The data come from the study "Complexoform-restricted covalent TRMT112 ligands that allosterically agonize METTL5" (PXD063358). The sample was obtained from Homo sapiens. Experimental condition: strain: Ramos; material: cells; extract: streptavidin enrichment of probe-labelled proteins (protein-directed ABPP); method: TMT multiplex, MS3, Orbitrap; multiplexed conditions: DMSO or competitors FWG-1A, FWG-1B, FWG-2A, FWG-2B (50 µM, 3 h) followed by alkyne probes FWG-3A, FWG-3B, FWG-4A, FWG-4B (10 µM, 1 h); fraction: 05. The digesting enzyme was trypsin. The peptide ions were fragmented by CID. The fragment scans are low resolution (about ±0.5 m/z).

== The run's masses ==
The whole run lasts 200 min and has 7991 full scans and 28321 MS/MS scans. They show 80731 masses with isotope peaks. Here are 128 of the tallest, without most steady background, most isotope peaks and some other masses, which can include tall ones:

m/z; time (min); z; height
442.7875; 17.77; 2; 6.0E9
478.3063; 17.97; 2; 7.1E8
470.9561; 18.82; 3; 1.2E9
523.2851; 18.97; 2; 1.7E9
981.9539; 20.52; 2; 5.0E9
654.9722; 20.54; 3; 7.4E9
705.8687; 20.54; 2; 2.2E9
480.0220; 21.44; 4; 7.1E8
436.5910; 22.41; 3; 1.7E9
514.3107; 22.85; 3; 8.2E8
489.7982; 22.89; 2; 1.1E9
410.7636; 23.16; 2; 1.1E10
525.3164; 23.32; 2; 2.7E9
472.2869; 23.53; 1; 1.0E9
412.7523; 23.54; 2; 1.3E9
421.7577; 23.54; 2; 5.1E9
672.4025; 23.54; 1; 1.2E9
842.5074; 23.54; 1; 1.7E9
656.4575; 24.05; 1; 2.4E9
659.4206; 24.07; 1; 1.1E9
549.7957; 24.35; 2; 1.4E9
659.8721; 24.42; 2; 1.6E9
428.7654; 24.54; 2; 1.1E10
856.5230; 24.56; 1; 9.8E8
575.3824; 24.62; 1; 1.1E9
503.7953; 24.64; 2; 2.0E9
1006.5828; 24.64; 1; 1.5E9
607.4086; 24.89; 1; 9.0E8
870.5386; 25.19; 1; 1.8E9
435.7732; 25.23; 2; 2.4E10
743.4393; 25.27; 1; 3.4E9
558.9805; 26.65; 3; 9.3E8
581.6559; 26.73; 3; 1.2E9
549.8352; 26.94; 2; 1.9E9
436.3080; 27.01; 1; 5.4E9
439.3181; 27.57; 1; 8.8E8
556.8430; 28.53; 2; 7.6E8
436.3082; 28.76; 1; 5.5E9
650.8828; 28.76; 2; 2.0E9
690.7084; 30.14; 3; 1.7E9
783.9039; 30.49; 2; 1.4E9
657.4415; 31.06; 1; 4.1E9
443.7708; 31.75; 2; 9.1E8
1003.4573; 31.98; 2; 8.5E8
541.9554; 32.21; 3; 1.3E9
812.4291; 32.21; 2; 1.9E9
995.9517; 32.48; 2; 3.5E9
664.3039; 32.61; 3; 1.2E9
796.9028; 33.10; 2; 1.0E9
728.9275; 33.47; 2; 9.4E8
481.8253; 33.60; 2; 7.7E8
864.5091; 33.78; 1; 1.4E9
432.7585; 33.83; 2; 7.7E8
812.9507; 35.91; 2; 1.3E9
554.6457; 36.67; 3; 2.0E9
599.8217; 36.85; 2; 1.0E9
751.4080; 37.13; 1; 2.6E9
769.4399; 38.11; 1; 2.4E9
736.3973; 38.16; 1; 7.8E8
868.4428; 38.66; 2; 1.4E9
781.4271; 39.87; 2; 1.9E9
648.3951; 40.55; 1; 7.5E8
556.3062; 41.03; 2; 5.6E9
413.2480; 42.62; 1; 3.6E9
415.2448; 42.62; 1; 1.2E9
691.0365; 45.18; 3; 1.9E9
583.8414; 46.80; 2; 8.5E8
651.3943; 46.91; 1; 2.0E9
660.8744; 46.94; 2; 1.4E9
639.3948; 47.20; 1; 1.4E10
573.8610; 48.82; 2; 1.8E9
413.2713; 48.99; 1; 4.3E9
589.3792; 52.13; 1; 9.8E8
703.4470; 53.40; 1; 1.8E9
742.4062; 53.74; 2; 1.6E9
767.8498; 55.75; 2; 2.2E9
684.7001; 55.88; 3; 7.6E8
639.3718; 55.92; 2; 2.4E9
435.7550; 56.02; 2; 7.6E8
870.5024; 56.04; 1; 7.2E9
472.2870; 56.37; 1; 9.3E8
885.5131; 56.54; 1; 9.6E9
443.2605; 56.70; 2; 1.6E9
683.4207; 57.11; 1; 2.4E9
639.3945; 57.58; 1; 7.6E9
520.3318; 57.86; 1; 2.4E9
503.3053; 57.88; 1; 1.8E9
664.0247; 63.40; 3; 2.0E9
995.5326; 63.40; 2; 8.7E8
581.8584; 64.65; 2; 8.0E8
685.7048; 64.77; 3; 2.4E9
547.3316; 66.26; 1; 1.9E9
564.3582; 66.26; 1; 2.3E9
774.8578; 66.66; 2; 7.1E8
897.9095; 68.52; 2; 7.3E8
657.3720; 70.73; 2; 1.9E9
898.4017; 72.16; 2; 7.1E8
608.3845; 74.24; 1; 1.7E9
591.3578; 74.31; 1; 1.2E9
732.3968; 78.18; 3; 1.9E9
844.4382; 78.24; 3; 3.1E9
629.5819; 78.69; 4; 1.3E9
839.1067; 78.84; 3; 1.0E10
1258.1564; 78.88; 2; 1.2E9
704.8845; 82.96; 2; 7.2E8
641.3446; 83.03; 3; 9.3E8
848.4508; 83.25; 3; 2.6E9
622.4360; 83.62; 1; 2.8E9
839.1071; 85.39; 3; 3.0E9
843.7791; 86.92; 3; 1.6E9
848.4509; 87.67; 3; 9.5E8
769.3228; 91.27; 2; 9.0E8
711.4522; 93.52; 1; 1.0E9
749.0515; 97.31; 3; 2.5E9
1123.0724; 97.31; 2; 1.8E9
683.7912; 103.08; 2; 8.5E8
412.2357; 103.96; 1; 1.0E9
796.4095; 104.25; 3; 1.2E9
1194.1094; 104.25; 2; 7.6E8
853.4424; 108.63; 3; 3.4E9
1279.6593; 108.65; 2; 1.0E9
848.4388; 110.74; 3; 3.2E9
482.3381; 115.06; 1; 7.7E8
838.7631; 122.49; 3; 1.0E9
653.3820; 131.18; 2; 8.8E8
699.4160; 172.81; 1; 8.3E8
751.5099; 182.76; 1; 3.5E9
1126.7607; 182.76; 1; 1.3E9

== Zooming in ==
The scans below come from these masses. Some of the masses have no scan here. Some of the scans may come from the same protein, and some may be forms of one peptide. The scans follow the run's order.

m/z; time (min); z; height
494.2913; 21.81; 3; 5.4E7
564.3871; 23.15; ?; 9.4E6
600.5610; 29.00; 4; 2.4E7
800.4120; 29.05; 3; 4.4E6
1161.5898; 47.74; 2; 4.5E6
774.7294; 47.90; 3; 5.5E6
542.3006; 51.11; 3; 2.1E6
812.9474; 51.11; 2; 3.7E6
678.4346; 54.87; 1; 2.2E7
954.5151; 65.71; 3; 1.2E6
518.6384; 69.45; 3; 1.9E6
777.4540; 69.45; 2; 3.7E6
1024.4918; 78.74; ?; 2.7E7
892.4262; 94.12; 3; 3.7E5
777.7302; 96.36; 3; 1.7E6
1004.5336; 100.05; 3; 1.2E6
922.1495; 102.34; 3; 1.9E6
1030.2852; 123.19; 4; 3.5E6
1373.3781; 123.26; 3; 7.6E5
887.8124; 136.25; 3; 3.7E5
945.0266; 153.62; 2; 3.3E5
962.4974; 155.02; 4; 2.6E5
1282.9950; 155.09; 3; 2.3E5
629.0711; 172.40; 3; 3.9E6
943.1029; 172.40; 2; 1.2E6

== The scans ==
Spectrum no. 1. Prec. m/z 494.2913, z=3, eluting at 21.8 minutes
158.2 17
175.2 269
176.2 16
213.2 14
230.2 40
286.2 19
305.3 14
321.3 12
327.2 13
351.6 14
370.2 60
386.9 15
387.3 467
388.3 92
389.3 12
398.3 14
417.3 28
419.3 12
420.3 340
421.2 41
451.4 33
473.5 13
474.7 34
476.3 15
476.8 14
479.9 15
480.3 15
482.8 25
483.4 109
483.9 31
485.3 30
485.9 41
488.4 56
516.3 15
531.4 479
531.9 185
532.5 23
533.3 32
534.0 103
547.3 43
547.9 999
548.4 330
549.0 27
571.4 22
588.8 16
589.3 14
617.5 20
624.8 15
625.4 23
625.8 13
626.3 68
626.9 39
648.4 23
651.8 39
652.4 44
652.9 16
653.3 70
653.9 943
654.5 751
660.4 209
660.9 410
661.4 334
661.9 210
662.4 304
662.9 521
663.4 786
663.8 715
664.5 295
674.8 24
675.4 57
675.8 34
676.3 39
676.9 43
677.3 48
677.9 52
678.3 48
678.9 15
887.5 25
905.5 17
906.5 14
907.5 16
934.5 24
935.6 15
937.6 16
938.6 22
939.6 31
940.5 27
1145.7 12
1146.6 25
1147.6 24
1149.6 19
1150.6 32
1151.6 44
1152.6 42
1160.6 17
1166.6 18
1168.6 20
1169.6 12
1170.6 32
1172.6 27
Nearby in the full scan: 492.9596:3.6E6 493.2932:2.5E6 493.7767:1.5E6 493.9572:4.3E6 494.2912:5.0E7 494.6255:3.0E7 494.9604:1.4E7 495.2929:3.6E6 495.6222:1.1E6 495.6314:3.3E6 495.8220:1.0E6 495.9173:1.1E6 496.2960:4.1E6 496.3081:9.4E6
Sequence: [TMTpro]-DLK[TMTpro]EPDR (95%)
Assigned peaks: 175.2 = y1, 387.3 = y3, 531.4 = y6++, 420.3 = b1, 533.3 = b2, 483.4 = b3++, 547.9 = b4++, 653.9 = b6++, 370.2 = y3-NH3, 388.3 = y3 isotope, 421.2 = b1 isotope

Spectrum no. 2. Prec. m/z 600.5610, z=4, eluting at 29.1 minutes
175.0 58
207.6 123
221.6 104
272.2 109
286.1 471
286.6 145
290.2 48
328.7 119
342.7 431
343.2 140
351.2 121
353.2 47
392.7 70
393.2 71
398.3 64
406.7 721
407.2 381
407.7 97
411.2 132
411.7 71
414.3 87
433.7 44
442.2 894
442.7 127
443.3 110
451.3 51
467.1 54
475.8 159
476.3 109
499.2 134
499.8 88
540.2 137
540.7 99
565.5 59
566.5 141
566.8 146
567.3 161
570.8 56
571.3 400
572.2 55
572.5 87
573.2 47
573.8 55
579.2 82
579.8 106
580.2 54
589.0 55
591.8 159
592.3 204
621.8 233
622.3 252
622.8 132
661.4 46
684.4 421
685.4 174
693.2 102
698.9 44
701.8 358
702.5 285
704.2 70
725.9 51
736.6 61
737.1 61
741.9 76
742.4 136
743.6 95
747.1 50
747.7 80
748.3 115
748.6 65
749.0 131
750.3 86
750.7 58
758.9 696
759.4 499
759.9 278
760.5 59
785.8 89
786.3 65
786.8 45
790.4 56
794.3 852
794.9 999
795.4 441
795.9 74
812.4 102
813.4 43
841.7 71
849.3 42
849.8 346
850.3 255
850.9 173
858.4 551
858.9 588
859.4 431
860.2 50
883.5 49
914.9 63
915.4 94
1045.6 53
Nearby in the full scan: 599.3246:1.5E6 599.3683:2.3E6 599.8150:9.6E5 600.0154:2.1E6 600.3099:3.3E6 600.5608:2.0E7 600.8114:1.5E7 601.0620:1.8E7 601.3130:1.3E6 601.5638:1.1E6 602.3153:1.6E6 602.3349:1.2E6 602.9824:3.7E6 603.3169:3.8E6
Sequence: [TMTpro]-HELQANC[Carbamidomethyl]YEEVK[TMTpro]DR (99%)
Assigned peaks: 175.0 = y1, 290.2 = y2, 411.2 = y4++, 475.8 = y5++, 622.3 = y7++, 701.8 = y8++, 758.9 = y9++, 794.9 = y10++, 858.9 = y11++, 915.4 = y12++, 442.2 = b1, 221.6 = b1++, 571.3 = b2, 286.1 = b2++, 684.4 = b3, 342.7 = b3++, 812.4 = b4, 406.7 = b4++, 883.5 = b5, 499.2 = b6++, 579.8 = b7++, 272.2 = y2-H2O, 414.3 = a1, 572.2 = b2 isotope, 685.4 = b3 isotope, 813.4 = b4 isotope

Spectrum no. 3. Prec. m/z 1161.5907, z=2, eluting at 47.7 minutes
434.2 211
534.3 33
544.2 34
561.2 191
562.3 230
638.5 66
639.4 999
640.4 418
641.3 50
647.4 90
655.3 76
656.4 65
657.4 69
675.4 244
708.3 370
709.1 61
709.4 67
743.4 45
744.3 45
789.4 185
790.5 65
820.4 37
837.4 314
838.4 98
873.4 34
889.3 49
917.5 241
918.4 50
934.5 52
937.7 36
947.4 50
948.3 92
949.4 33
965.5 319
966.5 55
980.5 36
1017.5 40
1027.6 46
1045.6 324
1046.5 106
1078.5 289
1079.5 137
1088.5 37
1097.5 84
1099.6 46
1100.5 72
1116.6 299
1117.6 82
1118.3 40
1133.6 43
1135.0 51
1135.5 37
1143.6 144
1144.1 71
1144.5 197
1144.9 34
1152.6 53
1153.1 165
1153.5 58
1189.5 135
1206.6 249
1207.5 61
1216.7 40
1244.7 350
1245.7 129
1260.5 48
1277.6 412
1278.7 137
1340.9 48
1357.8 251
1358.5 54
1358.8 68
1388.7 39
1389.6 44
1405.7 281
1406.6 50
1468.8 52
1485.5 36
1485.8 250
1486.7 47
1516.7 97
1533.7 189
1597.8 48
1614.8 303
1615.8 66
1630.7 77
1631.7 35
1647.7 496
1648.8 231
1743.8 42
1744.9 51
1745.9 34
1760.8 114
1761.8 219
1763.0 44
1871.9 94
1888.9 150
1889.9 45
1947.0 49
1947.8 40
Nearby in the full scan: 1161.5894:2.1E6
Sequence: [TMTpro]-EQINQQAQLQEFGQSNR (99%)
Assigned peaks: 561.2 = y5, 708.3 = y6, 837.4 = y7, 965.5 = y8, 1078.5 = y9, 1206.6 = y10, 1277.6 = y11, 639.4 = y11++, 1405.7 = y12, 1533.7 = y13, 1647.7 = y14, 1760.8 = y15, 1888.9 = y16, 434.2 = b1, 562.3 = b2, 675.4 = b3, 789.4 = b4, 917.5 = b5, 1045.6 = b6, 1116.6 = b7, 1244.7 = b8, 1357.8 = b9, 1485.8 = b10, 1614.8 = b11, 1761.8 = b12, 1947.0 = b14, 820.4 = y7-NH3, 947.4 = y8-H2O, 1189.5 = y10-NH3, 1260.5 = y11-NH3, 1388.7 = y12-NH3, 1516.7 = y13-NH3, 1630.7 = y14-NH3, 1871.9 = y16-NH3, 657.4 = b3-H2O, 1027.6 = b6-H2O, 1099.6 = b7-NH3, 1468.8 = b10-NH3, 1597.8 = b11-NH3, 1744.9 = b12-NH3, 534.3 = a2, 647.4 = a3, 1017.5 = a6, 1216.7 = a8, 1152.6 = precursor-H2O++, 790.5 = b4 isotope, 838.4 = y7 isotope, 918.4 = b5 isotope, 966.5 = y8 isotope, 1046.5 = b6 isotope, 1079.5 = y9 isotope, 1117.6 = b7 isotope, 1207.5 = y10 isotope, 1245.7 = b8 isotope, 1278.7 = y11 isotope, 1406.6 = y12 isotope, 1486.7 = b10 isotope, 1615.8 = b11 isotope, 1631.7 = y14-NH3 isotope, 1648.8 = y14 isotope, 1745.9 = b12-NH3 isotope, 1889.9 = y16 isotope, 1947.8 = b14 isotope

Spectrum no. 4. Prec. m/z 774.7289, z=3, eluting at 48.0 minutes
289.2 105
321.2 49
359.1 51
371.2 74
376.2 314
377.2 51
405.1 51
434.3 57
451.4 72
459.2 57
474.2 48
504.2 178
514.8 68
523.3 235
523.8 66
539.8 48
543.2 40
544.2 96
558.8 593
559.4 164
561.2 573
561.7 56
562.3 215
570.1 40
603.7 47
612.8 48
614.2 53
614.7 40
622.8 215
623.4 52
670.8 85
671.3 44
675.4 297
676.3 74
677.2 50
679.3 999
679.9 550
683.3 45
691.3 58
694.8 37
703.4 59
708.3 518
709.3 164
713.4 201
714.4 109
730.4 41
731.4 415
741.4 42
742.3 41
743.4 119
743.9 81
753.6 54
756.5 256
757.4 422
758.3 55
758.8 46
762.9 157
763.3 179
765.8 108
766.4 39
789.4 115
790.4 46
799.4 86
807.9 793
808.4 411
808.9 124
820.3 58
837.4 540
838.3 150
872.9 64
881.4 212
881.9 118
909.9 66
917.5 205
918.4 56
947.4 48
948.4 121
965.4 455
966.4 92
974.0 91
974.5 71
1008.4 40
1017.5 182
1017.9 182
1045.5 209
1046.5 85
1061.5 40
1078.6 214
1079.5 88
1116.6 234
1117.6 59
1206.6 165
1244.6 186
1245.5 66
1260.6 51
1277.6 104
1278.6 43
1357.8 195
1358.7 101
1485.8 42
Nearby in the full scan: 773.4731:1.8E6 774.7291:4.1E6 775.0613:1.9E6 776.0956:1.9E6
Same neutral mass as scan 3, at another charge and at about the same time. Shared peaks include scan 3's b10, y5, y6, y7, y8, y9, y10 and y11.
Sequence: [TMTpro]-EQINQQAQLQEFGQSNR (99%)
Assigned peaks: 289.2 = y2, 376.2 = y3, 504.2 = y4, 561.2 = y5, 708.3 = y6, 837.4 = y7, 965.4 = y8, 1078.6 = y9, 539.8 = y9++, 1206.6 = y10, 1277.6 = y11, 703.4 = y12++, 434.3 = b1, 675.4 = b3, 789.4 = b4, 917.5 = b5, 1045.5 = b6, 523.3 = b6++, 1116.6 = b7, 558.8 = b7++, 1244.6 = b8, 622.8 = b8++, 1357.8 = b9, 679.3 = b9++, 1485.8 = b10, 743.4 = b10++, 807.9 = b11++, 881.9 = b12++, 974.0 = b14++, 1017.9 = b15++, 543.2 = y5-H2O, 691.3 = y6-NH3, 820.3 = y7-NH3, 947.4 = y8-H2O, 948.4 = y8-NH3, 1061.5 = y9-NH3, 1260.6 = y11-NH3, 544.2 = y5-NH3 or b2-H2O, 377.2 = y3 isotope, 676.3 = b3 isotope, 709.3 = y6 isotope, 790.4 = b4 isotope, 838.3 = y7 isotope, 918.4 = b5 isotope, 966.4 = y8 isotope, 1046.5 = b6 isotope, 1079.5 = y9 isotope, 1117.6 = b7 isotope, 1245.5 = b8 isotope, 1278.6 = y11 isotope, 1358.7 = b9 isotope

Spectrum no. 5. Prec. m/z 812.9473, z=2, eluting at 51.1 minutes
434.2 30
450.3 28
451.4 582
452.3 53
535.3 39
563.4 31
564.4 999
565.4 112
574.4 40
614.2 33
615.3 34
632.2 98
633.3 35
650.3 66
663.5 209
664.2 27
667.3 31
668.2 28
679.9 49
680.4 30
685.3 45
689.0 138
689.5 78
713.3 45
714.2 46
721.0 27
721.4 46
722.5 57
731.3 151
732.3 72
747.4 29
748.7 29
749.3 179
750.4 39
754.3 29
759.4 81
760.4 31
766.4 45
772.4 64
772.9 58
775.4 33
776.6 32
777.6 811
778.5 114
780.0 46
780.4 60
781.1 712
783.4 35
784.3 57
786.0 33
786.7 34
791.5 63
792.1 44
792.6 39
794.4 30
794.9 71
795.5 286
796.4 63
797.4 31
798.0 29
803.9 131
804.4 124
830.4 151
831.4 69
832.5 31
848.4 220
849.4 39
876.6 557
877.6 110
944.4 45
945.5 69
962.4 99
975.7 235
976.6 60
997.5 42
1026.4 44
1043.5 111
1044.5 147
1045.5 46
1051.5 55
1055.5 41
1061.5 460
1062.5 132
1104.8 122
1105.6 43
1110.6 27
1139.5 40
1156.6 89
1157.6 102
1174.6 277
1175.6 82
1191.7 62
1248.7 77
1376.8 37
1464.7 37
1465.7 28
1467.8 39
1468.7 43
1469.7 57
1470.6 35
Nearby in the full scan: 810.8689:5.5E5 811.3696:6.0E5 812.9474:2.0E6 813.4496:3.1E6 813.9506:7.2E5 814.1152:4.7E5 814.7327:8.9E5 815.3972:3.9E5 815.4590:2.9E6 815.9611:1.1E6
Sequence: TM[Oxidation]QGSEVVNVLK[TMTpro] (99%)
Assigned peaks: 451.4 = y1, 564.4 = y2, 663.5 = y3, 777.6 = y4, 876.6 = y5, 975.7 = y6, 1104.8 = y7, 1191.7 = y8, 1248.7 = y9, 1376.8 = y10, 689.0 = y10++, 434.2 = b4, 650.3 = b6, 749.3 = b7, 848.4 = b8, 962.4 = b9, 1061.5 = b10, 1174.6 = b11, 632.2 = b6-H2O, 731.3 = b7-H2O, 830.4 = b8-H2O, 944.4 = b9-H2O, 945.5 = b9-NH3, 1043.5 = b10-H2O, 1044.5 = b10-NH3, 1156.6 = b11-H2O, 1157.6 = b11-NH3, 803.9 = precursor-H2O++, 452.3 = y1 isotope, 565.4 = y2 isotope, 750.4 = b7 isotope, 778.5 = y4 isotope, 849.4 = b8 isotope, 877.6 = y5 isotope, 976.6 = y6 isotope, 1045.5 = b10-NH3 isotope, 1062.5 = b10 isotope, 1105.6 = y7 isotope, 1175.6 = b11 isotope

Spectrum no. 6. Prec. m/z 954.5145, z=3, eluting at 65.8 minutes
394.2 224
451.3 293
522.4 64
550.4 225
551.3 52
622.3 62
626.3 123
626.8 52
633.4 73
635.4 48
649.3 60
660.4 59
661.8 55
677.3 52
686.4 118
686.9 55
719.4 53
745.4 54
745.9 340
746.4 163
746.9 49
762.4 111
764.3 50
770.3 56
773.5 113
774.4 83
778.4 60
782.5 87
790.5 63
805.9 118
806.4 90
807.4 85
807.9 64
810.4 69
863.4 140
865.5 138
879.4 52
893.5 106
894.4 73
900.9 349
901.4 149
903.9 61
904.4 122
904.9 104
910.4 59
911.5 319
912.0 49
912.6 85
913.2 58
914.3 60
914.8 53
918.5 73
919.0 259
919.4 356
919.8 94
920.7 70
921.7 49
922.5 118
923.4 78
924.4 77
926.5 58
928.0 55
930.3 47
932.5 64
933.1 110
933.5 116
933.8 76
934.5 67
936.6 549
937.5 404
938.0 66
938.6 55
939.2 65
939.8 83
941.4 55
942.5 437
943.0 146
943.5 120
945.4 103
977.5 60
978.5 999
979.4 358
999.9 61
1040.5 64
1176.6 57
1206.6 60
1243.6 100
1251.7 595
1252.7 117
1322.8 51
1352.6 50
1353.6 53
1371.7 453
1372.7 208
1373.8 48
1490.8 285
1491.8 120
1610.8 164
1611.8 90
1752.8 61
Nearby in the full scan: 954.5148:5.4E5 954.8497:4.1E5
Sequence: [TMTpro]-GSELATDPPAQPAAPSTTSEVVK[TMTpro] (99%)
Assigned peaks: 451.3 = y1, 550.4 = y2, 649.3 = y3, 778.4 = y4, 865.5 = y5, 1251.7 = y9, 626.3 = y9++, 1322.8 = y10, 1490.8 = y12, 745.9 = y12++, 942.5 = y16++, 762.4 = b5, 863.4 = b6, 978.5 = b7, 1243.6 = b10, 1371.7 = b11, 686.4 = b11++, 1610.8 = b14, 805.9 = b14++, 933.5 = y16-H2O++, 551.3 = y2 isotope, 979.4 = b7 isotope, 1252.7 = y9 isotope, 1372.7 = b11 isotope, 1491.8 = y12 isotope, 1611.8 = b14 isotope

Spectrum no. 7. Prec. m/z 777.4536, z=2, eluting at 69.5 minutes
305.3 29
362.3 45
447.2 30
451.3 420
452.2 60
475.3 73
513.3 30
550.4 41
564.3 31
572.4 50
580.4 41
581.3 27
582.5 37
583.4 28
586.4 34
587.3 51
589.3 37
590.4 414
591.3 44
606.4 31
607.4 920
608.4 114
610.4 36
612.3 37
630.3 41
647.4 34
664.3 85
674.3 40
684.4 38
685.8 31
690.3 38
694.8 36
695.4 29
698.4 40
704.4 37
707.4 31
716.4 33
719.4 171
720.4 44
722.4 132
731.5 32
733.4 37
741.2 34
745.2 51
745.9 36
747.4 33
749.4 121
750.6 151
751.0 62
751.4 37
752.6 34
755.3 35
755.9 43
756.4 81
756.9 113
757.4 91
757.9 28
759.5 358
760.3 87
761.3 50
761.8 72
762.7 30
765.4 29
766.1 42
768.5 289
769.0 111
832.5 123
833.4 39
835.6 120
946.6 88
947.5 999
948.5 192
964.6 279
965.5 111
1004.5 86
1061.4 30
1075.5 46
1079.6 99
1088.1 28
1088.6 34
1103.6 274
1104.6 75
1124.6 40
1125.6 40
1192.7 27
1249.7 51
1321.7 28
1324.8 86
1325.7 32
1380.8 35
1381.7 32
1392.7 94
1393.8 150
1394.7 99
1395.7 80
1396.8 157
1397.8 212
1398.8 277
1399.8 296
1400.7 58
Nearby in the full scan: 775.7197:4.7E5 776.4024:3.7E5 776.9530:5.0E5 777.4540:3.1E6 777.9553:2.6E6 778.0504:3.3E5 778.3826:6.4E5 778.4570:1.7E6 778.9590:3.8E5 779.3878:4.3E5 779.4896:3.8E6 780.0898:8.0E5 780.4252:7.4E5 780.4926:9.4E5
Sequence: [TMTpro]-GLDELDGVK[TMTpro] (99%)
Assigned peaks: 451.3 = y1, 550.4 = y2, 607.4 = y3, 722.4 = y4, 835.6 = y5, 964.6 = y6, 1079.6 = y7, 1192.7 = y8, 362.3 = b1, 475.3 = b2, 590.4 = b3, 719.4 = b4, 832.5 = b5, 947.5 = b6, 1004.5 = b7, 1103.6 = b8, 704.4 = y4-H2O, 946.6 = y6-H2O, 572.4 = b3-H2O, 447.2 = a2, 768.5 = precursor-H2O++, 452.2 = y1 isotope, 591.3 = b3 isotope, 608.4 = y3 isotope, 720.4 = b4 isotope, 833.4 = b5 isotope, 948.5 = b6 isotope, 965.5 = y6 isotope, 1104.6 = b8 isotope

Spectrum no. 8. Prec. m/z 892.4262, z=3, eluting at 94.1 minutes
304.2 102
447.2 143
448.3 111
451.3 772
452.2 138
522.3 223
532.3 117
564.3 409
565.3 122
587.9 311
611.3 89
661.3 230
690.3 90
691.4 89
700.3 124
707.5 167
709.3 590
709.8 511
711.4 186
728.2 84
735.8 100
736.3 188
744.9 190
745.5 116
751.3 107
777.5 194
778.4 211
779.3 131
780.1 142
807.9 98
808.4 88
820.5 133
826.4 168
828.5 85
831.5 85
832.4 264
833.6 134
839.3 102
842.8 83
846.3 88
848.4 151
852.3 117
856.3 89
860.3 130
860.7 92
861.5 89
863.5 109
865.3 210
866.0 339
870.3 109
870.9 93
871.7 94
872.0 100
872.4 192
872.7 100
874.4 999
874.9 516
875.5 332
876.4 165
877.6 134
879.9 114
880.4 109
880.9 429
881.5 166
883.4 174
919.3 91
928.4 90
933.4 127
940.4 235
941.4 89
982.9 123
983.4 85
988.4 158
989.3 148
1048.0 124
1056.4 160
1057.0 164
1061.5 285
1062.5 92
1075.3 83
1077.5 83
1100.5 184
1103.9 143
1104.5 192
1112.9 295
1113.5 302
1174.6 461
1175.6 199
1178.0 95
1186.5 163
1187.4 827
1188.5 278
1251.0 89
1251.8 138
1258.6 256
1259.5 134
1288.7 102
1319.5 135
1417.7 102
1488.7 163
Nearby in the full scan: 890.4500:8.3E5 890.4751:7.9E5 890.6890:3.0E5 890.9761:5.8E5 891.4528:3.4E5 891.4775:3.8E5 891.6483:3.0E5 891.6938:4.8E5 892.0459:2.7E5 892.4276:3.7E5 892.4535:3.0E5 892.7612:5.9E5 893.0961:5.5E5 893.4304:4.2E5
Sequence: [TMTpro]-NLEGNTQLNEASC[Carbamidomethyl]NDFLFER (99%)
Assigned peaks: 304.2 = y2, 451.3 = y3, 564.3 = y4, 711.4 = y5, 826.4 = y6, 940.4 = y7, 1100.5 = y8, 1187.4 = y9, 1258.6 = y10, 751.3 = y12++, 807.9 = y13++, 872.4 = y14++, 532.3 = b2, 661.3 = b3, 832.4 = b5, 933.4 = b6, 1061.5 = b7, 1174.6 = b8, 587.9 = b8++, 1417.7 = b10, 709.3 = b10++, 1488.7 = b11, 744.9 = b11++, 982.9 = b15++, 1056.4 = b16++, 1113.5 = b17++, 1186.5 = b18++, 1251.0 = b19++, 690.3 = a4, 452.2 = y3 isotope, 565.3 = y4 isotope, 833.6 = b5 isotope, 941.4 = y7 isotope, 1062.5 = b7 isotope, 1175.6 = b8 isotope, 1188.5 = y9 isotope, 1259.5 = y10 isotope

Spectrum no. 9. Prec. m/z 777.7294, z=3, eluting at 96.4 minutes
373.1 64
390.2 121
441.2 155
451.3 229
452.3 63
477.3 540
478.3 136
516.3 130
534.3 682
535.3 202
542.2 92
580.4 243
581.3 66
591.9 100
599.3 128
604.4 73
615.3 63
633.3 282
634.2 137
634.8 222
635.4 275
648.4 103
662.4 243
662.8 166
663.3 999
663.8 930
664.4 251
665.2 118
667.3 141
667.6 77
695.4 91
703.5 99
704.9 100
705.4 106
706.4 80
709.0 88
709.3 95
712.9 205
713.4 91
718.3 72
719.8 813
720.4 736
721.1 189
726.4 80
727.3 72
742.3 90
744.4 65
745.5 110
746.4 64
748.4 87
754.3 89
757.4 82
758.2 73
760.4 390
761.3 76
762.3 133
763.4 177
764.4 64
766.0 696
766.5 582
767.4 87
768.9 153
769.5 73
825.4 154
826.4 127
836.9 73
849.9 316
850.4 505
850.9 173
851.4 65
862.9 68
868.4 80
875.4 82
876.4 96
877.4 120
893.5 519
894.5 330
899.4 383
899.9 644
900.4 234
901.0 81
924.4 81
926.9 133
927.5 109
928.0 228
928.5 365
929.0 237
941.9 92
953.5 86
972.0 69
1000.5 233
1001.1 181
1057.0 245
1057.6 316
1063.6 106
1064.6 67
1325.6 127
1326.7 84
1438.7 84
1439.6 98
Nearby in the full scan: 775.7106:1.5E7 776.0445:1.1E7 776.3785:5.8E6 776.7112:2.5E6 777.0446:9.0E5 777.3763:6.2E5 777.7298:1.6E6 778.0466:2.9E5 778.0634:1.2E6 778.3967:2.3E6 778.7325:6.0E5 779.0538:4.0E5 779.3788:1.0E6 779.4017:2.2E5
Sequence: [TMTpro]-EEYVQEDAGIIFVGSTNR (99%)
Assigned peaks: 390.2 = y3, 477.3 = y4, 534.3 = y5, 633.3 = y6, 893.5 = y8, 1063.6 = y10, 726.4 = b3, 825.4 = b4, 953.5 = b5, 1325.6 = b9, 663.3 = b9++, 1438.7 = b10, 719.8 = b10++, 849.9 = b12++, 899.9 = b13++, 928.5 = b14++, 516.3 = y5-H2O, 615.3 = y6-H2O, 478.3 = y4 isotope, 634.2 = y6 isotope, 894.5 = y8 isotope, 1326.7 = b9 isotope

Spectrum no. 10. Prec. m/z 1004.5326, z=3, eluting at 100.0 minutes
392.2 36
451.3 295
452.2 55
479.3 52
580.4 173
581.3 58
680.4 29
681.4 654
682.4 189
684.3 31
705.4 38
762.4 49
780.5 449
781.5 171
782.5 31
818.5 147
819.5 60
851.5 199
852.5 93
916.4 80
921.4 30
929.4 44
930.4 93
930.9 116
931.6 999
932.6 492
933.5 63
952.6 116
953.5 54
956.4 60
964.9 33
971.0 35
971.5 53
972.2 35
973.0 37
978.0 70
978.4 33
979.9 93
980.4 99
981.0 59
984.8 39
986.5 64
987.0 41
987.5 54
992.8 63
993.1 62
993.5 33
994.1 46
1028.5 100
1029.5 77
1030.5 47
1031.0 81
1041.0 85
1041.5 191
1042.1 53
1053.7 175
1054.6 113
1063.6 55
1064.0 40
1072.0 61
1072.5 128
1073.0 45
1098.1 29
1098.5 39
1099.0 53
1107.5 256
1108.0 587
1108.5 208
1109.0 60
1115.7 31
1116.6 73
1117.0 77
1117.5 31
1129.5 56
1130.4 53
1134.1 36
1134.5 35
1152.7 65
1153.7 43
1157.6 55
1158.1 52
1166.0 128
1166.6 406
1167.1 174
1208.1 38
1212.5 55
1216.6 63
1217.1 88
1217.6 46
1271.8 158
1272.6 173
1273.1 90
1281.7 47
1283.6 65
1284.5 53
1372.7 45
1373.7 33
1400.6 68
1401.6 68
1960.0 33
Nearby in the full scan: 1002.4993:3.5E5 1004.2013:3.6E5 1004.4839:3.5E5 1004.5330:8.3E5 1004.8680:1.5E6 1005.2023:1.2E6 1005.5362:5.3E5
Sequence: [TMTpro]-SSPELLPSGVTDENEVTTAVTEK[TMTpro] (99%)
Assigned peaks: 580.4 = y2, 681.4 = y3, 780.5 = y4, 851.5 = y5, 952.6 = y6, 1053.7 = y7, 1152.7 = y8, 1041.5 = y17++, 392.2 = b1, 479.3 = b2, 705.4 = b4, 818.5 = b5, 931.6 = b6, 1115.7 = b8, 1271.8 = b10, 1372.7 = b11, 930.9 = b15++, 980.4 = b16++, 1031.0 = b17++, 1116.6 = b19++, 1166.6 = b20++, 1217.1 = b21++, 971.0 = b16-H2O++, 1072.0 = b18-H2O++, 1108.0 = b19-H2O++, 451.3 = y1 or a2, 1272.6 = b22-H2O++ or b22-NH3++, 581.3 = y2 isotope, 682.4 = y3 isotope, 781.5 = y4 isotope, 819.5 = b5 isotope, 852.5 = y5 isotope, 932.6 = b6 isotope, 953.5 = y6 isotope, 1054.6 = y7 isotope, 1153.7 = y8 isotope, 1373.7 = b11 isotope

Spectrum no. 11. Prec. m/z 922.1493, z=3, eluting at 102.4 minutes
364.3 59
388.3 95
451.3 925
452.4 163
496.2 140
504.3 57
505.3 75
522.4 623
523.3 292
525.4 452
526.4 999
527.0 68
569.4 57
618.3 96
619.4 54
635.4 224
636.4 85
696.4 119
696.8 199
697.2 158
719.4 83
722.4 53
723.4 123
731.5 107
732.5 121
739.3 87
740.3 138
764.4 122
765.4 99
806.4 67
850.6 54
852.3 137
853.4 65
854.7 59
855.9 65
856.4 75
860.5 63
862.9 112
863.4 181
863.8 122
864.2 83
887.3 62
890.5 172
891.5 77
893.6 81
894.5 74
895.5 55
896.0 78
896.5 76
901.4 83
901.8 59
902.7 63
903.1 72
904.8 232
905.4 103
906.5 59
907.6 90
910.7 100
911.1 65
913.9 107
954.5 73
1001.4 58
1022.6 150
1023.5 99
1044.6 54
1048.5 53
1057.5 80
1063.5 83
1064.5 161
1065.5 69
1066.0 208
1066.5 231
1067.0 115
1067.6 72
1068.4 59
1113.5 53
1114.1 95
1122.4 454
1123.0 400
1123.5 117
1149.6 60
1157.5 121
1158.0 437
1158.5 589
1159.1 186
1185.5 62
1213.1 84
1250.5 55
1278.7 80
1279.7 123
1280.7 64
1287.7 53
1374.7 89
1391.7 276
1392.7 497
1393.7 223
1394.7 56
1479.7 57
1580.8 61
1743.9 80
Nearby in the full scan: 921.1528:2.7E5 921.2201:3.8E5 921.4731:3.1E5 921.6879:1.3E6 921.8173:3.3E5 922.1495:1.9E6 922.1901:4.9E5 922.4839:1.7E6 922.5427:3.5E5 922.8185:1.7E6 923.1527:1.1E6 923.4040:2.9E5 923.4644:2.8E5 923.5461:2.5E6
Sequence: [TMTpro]-AELTSQESQISTYEEELAK[TMTpro] (99%)
Assigned peaks: 451.3 = y1, 522.4 = y2, 635.4 = y3, 764.4 = y4, 893.6 = y5, 1022.6 = y6, 1185.5 = y7, 618.3 = b3, 719.4 = b4, 806.4 = b5, 1063.5 = b7, 1278.7 = b9, 1391.7 = b10, 696.8 = b10++, 740.3 = b11++, 1122.4 = b17++, 1158.0 = b18++, 504.3 = y2-H2O, 1374.7 = b10-NH3, 862.9 = b13-H2O++, 452.4 = y1 isotope, 523.3 = y2 isotope, 636.4 = y3 isotope

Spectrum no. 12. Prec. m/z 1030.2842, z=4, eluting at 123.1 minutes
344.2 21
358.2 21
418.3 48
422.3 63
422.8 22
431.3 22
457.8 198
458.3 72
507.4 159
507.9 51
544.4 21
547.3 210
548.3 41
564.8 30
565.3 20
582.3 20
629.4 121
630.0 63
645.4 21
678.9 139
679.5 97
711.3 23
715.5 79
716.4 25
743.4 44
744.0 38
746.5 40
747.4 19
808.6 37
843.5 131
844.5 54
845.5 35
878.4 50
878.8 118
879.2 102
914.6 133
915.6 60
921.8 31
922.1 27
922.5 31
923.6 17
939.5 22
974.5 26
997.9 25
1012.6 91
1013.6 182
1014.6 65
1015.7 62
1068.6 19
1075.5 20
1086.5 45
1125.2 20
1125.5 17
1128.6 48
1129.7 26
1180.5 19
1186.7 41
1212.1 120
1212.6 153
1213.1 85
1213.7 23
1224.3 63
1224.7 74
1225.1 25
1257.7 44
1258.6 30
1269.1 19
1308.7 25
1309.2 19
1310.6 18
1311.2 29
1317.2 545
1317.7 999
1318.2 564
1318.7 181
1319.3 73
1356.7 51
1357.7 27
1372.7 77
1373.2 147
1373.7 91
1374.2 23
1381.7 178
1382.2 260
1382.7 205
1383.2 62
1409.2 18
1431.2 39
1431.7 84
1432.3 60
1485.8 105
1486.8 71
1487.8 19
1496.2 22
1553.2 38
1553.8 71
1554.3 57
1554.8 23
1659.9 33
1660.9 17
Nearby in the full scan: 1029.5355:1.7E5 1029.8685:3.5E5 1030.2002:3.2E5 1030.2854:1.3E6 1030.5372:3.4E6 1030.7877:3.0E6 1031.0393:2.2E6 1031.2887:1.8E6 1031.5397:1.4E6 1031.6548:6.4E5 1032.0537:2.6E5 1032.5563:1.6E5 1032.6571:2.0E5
Sequence: [TMTpro]-IEPAQAVDEVEPLPEDYYTRPVNLTEVTTLQQR (99%)
Assigned peaks: 431.3 = y3, 544.4 = y4, 645.4 = y5, 746.5 = y6, 974.5 = y8, 1075.5 = y9, 1212.6 = y20++, 1317.2 = y22++, 1382.2 = y23++, 1431.2 = y24++, 1553.2 = y26++, 418.3 = b1, 547.3 = b2, 715.5 = b4, 843.5 = b5, 914.6 = b6, 457.8 = b6++, 1013.6 = b7, 507.4 = b7++, 1128.6 = b8, 1257.7 = b9, 629.4 = b9++, 1356.7 = b10, 678.9 = b10++, 1485.8 = b11, 878.8 = y22+++ or y15++, 1373.2 = y23-NH3++ or y23-H2O++, 548.3 = b2 isotope, 716.4 = b4 isotope, 747.4 = y6 isotope, 844.5 = b5 isotope, 915.6 = b6 isotope, 1014.6 = b7 isotope, 1129.7 = b8 isotope, 1258.6 = b9 isotope, 1357.7 = b10 isotope

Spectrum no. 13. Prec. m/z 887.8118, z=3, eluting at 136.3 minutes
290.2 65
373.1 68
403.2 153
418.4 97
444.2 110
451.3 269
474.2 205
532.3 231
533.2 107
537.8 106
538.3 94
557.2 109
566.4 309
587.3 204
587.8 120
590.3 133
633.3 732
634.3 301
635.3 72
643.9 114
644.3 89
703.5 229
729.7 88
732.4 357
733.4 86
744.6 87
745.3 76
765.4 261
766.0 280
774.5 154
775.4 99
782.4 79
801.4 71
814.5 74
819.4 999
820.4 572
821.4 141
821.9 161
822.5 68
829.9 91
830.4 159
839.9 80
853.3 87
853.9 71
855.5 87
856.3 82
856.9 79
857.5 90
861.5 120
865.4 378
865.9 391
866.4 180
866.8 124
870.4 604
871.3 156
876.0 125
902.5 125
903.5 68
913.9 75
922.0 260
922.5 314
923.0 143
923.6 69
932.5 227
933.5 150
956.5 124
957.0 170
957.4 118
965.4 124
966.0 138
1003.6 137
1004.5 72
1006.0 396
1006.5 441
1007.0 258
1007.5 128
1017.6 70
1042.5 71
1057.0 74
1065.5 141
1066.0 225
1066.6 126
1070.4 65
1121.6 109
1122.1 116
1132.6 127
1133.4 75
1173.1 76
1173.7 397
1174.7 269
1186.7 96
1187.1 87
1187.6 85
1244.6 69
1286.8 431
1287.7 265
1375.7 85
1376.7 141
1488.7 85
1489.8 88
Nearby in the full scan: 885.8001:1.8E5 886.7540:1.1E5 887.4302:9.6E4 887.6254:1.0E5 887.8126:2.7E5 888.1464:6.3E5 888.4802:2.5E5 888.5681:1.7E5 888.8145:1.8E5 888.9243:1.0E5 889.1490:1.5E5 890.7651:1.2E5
Sequence: [TMTpro]-LTALAQDGVINEEALSVTELDR (99%)
Assigned peaks: 290.2 = y2, 403.2 = y3, 532.3 = y4, 633.3 = y5, 732.4 = y6, 819.4 = y7, 932.5 = y8, 1003.6 = y9, 1132.6 = y10, 1375.7 = y12, 1488.7 = y13, 418.4 = b1, 590.3 = b3, 703.5 = b4, 774.5 = b5, 902.5 = b6, 1017.6 = b7, 1173.7 = b9, 1286.8 = b10, 765.4 = b12++, 830.4 = b13++, 865.9 = b14++, 922.5 = b15++, 1066.0 = b18++, 1186.7 = b20++, 801.4 = y7-H2O, 956.5 = b16-H2O++, 1006.0 = b17-H2O++, 533.2 = y4 isotope, 634.3 = y5 isotope, 733.4 = y6 isotope, 775.4 = b5 isotope, 820.4 = y7 isotope, 903.5 = b6 isotope, 933.5 = y8 isotope, 1004.5 = y9 isotope, 1133.4 = y10 isotope, 1174.7 = b9 isotope, 1287.7 = b10 isotope, 1489.8 = y13 isotope

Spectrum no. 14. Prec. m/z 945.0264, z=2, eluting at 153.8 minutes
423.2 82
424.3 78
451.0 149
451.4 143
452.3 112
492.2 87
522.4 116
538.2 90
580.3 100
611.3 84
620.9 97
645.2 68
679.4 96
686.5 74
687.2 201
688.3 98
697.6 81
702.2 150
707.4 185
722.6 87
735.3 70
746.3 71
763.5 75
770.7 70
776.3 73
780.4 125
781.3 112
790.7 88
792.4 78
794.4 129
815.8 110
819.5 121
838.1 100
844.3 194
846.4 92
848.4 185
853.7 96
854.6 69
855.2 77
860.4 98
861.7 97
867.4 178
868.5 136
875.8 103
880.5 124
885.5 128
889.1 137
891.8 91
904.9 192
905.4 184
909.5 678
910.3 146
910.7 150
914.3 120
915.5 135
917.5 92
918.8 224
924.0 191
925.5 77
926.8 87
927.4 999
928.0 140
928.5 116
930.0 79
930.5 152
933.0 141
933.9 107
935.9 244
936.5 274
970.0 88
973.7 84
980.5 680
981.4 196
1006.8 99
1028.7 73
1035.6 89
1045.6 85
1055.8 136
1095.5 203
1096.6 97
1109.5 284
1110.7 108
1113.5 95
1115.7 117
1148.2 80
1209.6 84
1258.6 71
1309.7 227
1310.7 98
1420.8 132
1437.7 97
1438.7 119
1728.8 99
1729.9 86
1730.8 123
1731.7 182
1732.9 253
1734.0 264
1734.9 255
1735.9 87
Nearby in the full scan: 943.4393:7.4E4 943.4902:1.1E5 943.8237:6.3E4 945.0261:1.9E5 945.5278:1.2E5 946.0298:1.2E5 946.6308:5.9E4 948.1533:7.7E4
Sequence: [TMTpro]-FQTIDLSPFLFTR (99%)
Assigned peaks: 423.2 = y3, 780.4 = y6, 867.4 = y7, 980.5 = y8, 1095.5 = y9, 1309.7 = y11, 1437.7 = y12, 452.3 = b1, 580.3 = b2, 794.4 = b4, 909.5 = b5, 1109.5 = b7, 763.5 = y6-NH3, 776.3 = b4-H2O, 935.9 = precursor-H2O++, 910.3 = b5 isotope, 981.4 = y8 isotope, 1096.6 = y9 isotope, 1110.7 = b7 isotope, 1310.7 = y11 isotope

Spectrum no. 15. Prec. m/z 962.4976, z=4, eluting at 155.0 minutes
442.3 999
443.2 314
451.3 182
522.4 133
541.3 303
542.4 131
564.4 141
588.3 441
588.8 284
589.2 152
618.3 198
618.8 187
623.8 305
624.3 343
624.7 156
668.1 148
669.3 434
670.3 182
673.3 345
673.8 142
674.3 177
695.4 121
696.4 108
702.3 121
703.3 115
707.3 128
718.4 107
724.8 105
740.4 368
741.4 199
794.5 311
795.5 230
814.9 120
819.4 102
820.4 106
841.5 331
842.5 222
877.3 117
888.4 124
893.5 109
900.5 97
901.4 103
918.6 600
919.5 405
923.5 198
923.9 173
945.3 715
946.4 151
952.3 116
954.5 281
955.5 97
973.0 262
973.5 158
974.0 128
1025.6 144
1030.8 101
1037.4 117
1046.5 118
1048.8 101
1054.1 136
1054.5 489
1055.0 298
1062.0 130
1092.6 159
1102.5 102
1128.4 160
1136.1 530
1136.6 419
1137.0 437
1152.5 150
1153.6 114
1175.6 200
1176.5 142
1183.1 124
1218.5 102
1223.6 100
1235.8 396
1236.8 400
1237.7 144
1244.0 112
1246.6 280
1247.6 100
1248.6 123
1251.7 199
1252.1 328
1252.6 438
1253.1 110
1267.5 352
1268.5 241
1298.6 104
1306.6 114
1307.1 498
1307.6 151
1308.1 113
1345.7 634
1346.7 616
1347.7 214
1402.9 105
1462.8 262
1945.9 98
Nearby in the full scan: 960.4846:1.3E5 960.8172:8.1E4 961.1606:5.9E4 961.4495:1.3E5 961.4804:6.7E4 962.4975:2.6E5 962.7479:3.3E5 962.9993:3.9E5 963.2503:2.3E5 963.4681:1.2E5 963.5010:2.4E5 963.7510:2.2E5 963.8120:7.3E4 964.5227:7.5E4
Sequence: [TMTpro]-AVENTVQEAVGQDEAVYM[Oxidation]EEVPLALTAQVPGLR (99%)
Assigned peaks: 442.3 = y4, 541.3 = y5, 669.3 = y6, 740.4 = y7, 841.5 = y8, 954.5 = y9, 1025.6 = y10, 1235.8 = y12, 668.1 = y13++, 952.3 = y17++, 1252.1 = y23++, 718.4 = b4, 819.4 = b5, 918.6 = b6, 1046.5 = b7, 1175.6 = b8, 1246.6 = b9, 1345.7 = b10, 973.0 = b16++, 1054.5 = b17++, 1307.1 = b21++, 900.5 = b6-H2O, 1402.9 = b11 or b23-H2O++, 443.2 = y4 isotope, 542.4 = y5 isotope, 670.3 = y6 isotope, 741.4 = y7 isotope, 842.5 = y8 isotope, 919.5 = b6 isotope, 955.5 = y9 isotope, 1176.5 = b8 isotope, 1247.6 = b9 isotope, 1346.7 = b10 isotope

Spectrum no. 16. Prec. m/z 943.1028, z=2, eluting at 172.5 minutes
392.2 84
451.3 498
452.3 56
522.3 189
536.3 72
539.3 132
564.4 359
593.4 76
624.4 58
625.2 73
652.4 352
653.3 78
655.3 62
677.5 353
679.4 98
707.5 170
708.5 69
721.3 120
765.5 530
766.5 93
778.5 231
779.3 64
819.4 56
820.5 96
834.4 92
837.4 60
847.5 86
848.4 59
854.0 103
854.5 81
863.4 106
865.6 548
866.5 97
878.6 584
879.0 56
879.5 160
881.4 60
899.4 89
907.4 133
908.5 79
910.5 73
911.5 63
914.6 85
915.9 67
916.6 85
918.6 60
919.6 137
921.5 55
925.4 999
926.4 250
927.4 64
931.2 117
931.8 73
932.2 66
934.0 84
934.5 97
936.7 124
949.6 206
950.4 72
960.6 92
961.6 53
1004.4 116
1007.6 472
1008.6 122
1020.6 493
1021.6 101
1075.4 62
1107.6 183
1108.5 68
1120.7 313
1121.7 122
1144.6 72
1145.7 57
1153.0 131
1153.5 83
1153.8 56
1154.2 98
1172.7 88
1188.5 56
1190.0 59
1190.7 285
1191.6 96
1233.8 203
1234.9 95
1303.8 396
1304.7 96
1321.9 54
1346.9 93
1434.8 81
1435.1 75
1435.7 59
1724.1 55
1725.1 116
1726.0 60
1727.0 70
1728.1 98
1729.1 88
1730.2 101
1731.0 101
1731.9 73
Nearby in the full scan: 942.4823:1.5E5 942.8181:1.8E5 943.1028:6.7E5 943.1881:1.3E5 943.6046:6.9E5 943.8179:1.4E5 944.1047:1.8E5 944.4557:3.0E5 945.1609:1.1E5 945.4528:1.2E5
Sequence: [TMTpro]-SFLLLAASTLLK[TMTpro] (99%)
Assigned peaks: 451.3 = y1, 564.4 = y2, 677.5 = y3, 778.5 = y4, 865.6 = y5, 936.7 = y6, 1007.6 = y7, 1120.7 = y8, 1233.8 = y9, 1346.9 = y10, 392.2 = b1, 539.3 = b2, 652.4 = b3, 765.5 = b4, 878.6 = b5, 949.6 = b6, 1020.6 = b7, 1107.6 = b8, 1321.9 = b10, 1434.8 = b11, 847.5 = y5-H2O, 918.6 = y6-H2O, 522.3 = b2-NH3, 1190.7 = b9-H2O, 1303.8 = b10-H2O, 624.4 = a3, 921.5 = a6, 934.0 = precursor-H2O++, 452.3 = y1 isotope, 653.3 = b3 isotope, 766.5 = b4 isotope, 779.3 = y4 isotope, 848.4 = y5-H2O isotope, 866.5 = y5 isotope, 950.4 = b6 isotope, 1008.6 = y7 isotope, 1021.6 = b7 isotope, 1108.5 = b8 isotope, 1121.7 = y8 isotope, 1191.6 = b9-H2O isotope, 1234.9 = y9 isotope, 1304.7 = b10-H2O isotope

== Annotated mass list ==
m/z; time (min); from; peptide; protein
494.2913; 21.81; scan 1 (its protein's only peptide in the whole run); [TMTpro]-DLK[TMTpro]EPDR; SQLE (rests on one peptide)
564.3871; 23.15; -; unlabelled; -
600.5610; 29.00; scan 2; [TMTpro]-HELQANC[Carbamidomethyl]YEEVK[TMTpro]DR; CFL1
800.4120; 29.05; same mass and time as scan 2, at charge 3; [TMTpro]-HELQANC[Carbamidomethyl]YEEVK[TMTpro]DR; CFL1
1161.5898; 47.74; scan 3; [TMTpro]-EQINQQAQLQEFGQSNR; USP34
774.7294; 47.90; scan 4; [TMTpro]-EQINQQAQLQEFGQSNR; USP34
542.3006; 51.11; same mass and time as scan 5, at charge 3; TM[Oxidation]QGSEVVNVLK[TMTpro]; PDCD6IP
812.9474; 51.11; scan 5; TM[Oxidation]QGSEVVNVLK[TMTpro]; PDCD6IP
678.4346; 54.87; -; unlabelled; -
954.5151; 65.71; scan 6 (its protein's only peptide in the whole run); [TMTpro]-GSELATDPPAQPAAPSTTSEVVK[TMTpro]; PITPNM1 (rests on one peptide)
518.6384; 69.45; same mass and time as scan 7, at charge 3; [TMTpro]-GLDELDGVK[TMTpro]; PRR14L
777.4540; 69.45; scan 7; [TMTpro]-GLDELDGVK[TMTpro]; PRR14L
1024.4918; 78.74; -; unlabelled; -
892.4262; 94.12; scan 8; [TMTpro]-NLEGNTQLNEASC[Carbamidomethyl]NDFLFER; PRR14L
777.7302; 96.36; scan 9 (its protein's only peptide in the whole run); [TMTpro]-EEYVQEDAGIIFVGSTNR; TGM3 (rests on one peptide)
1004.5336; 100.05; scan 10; [TMTpro]-SSPELLPSGVTDENEVTTAVTEK[TMTpro]; EPS15
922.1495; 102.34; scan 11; [TMTpro]-AELTSQESQISTYEEELAK[TMTpro]; EPS15
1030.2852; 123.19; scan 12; [TMTpro]-IEPAQAVDEVEPLPEDYYTRPVNLTEVTTLQQR; DCTN4
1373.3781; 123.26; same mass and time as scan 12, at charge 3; [TMTpro]-IEPAQAVDEVEPLPEDYYTRPVNLTEVTTLQQR; DCTN4
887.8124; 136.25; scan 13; [TMTpro]-LTALAQDGVINEEALSVTELDR; PDCD6IP
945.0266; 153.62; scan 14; [TMTpro]-FQTIDLSPFLFTR; FOXRED1
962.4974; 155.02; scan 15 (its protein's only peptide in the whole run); [TMTpro]-AVENTVQEAVGQDEAVYM[Oxidation]EEVPLALTAQVPGLR; AARS2 (rests on one peptide)
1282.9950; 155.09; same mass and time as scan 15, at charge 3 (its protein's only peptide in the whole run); [TMTpro]-AVENTVQEAVGQDEAVYM[Oxidation]EEVPLALTAQVPGLR; AARS2 (rests on one peptide)
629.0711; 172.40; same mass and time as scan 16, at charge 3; [TMTpro]-SFLLLAASTLLK[TMTpro]; USP34
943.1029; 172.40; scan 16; [TMTpro]-SFLLLAASTLLK[TMTpro]; USP34

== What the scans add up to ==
- Scans 3, 4 and 16: 2 peptides of Ubiquitin carboxyl-terminal hydrolase 34 (USP34, Q70CQ2). These scans cover residues 1251-1267 and 1694-1705 of its 3546 residues.
- Scans 5 and 13: 2 peptides of Programmed cell death 6-interacting protein (PDCD6IP, Q8WUM4). These scans cover residues 542-553 and 585-606 of its 868 residues.
- Scans 7 and 8: 2 peptides of Protein PRR14L (PRR14L, Q5THK1). These scans cover residues 550-569 and 1977-1985 of its 2151 residues.
- Scans 10 and 11: 2 peptides of Epidermal growth factor receptor substrate 15 (EPS15, P42566). These scans cover residues 431-449 and 562-584 of its 896 residues.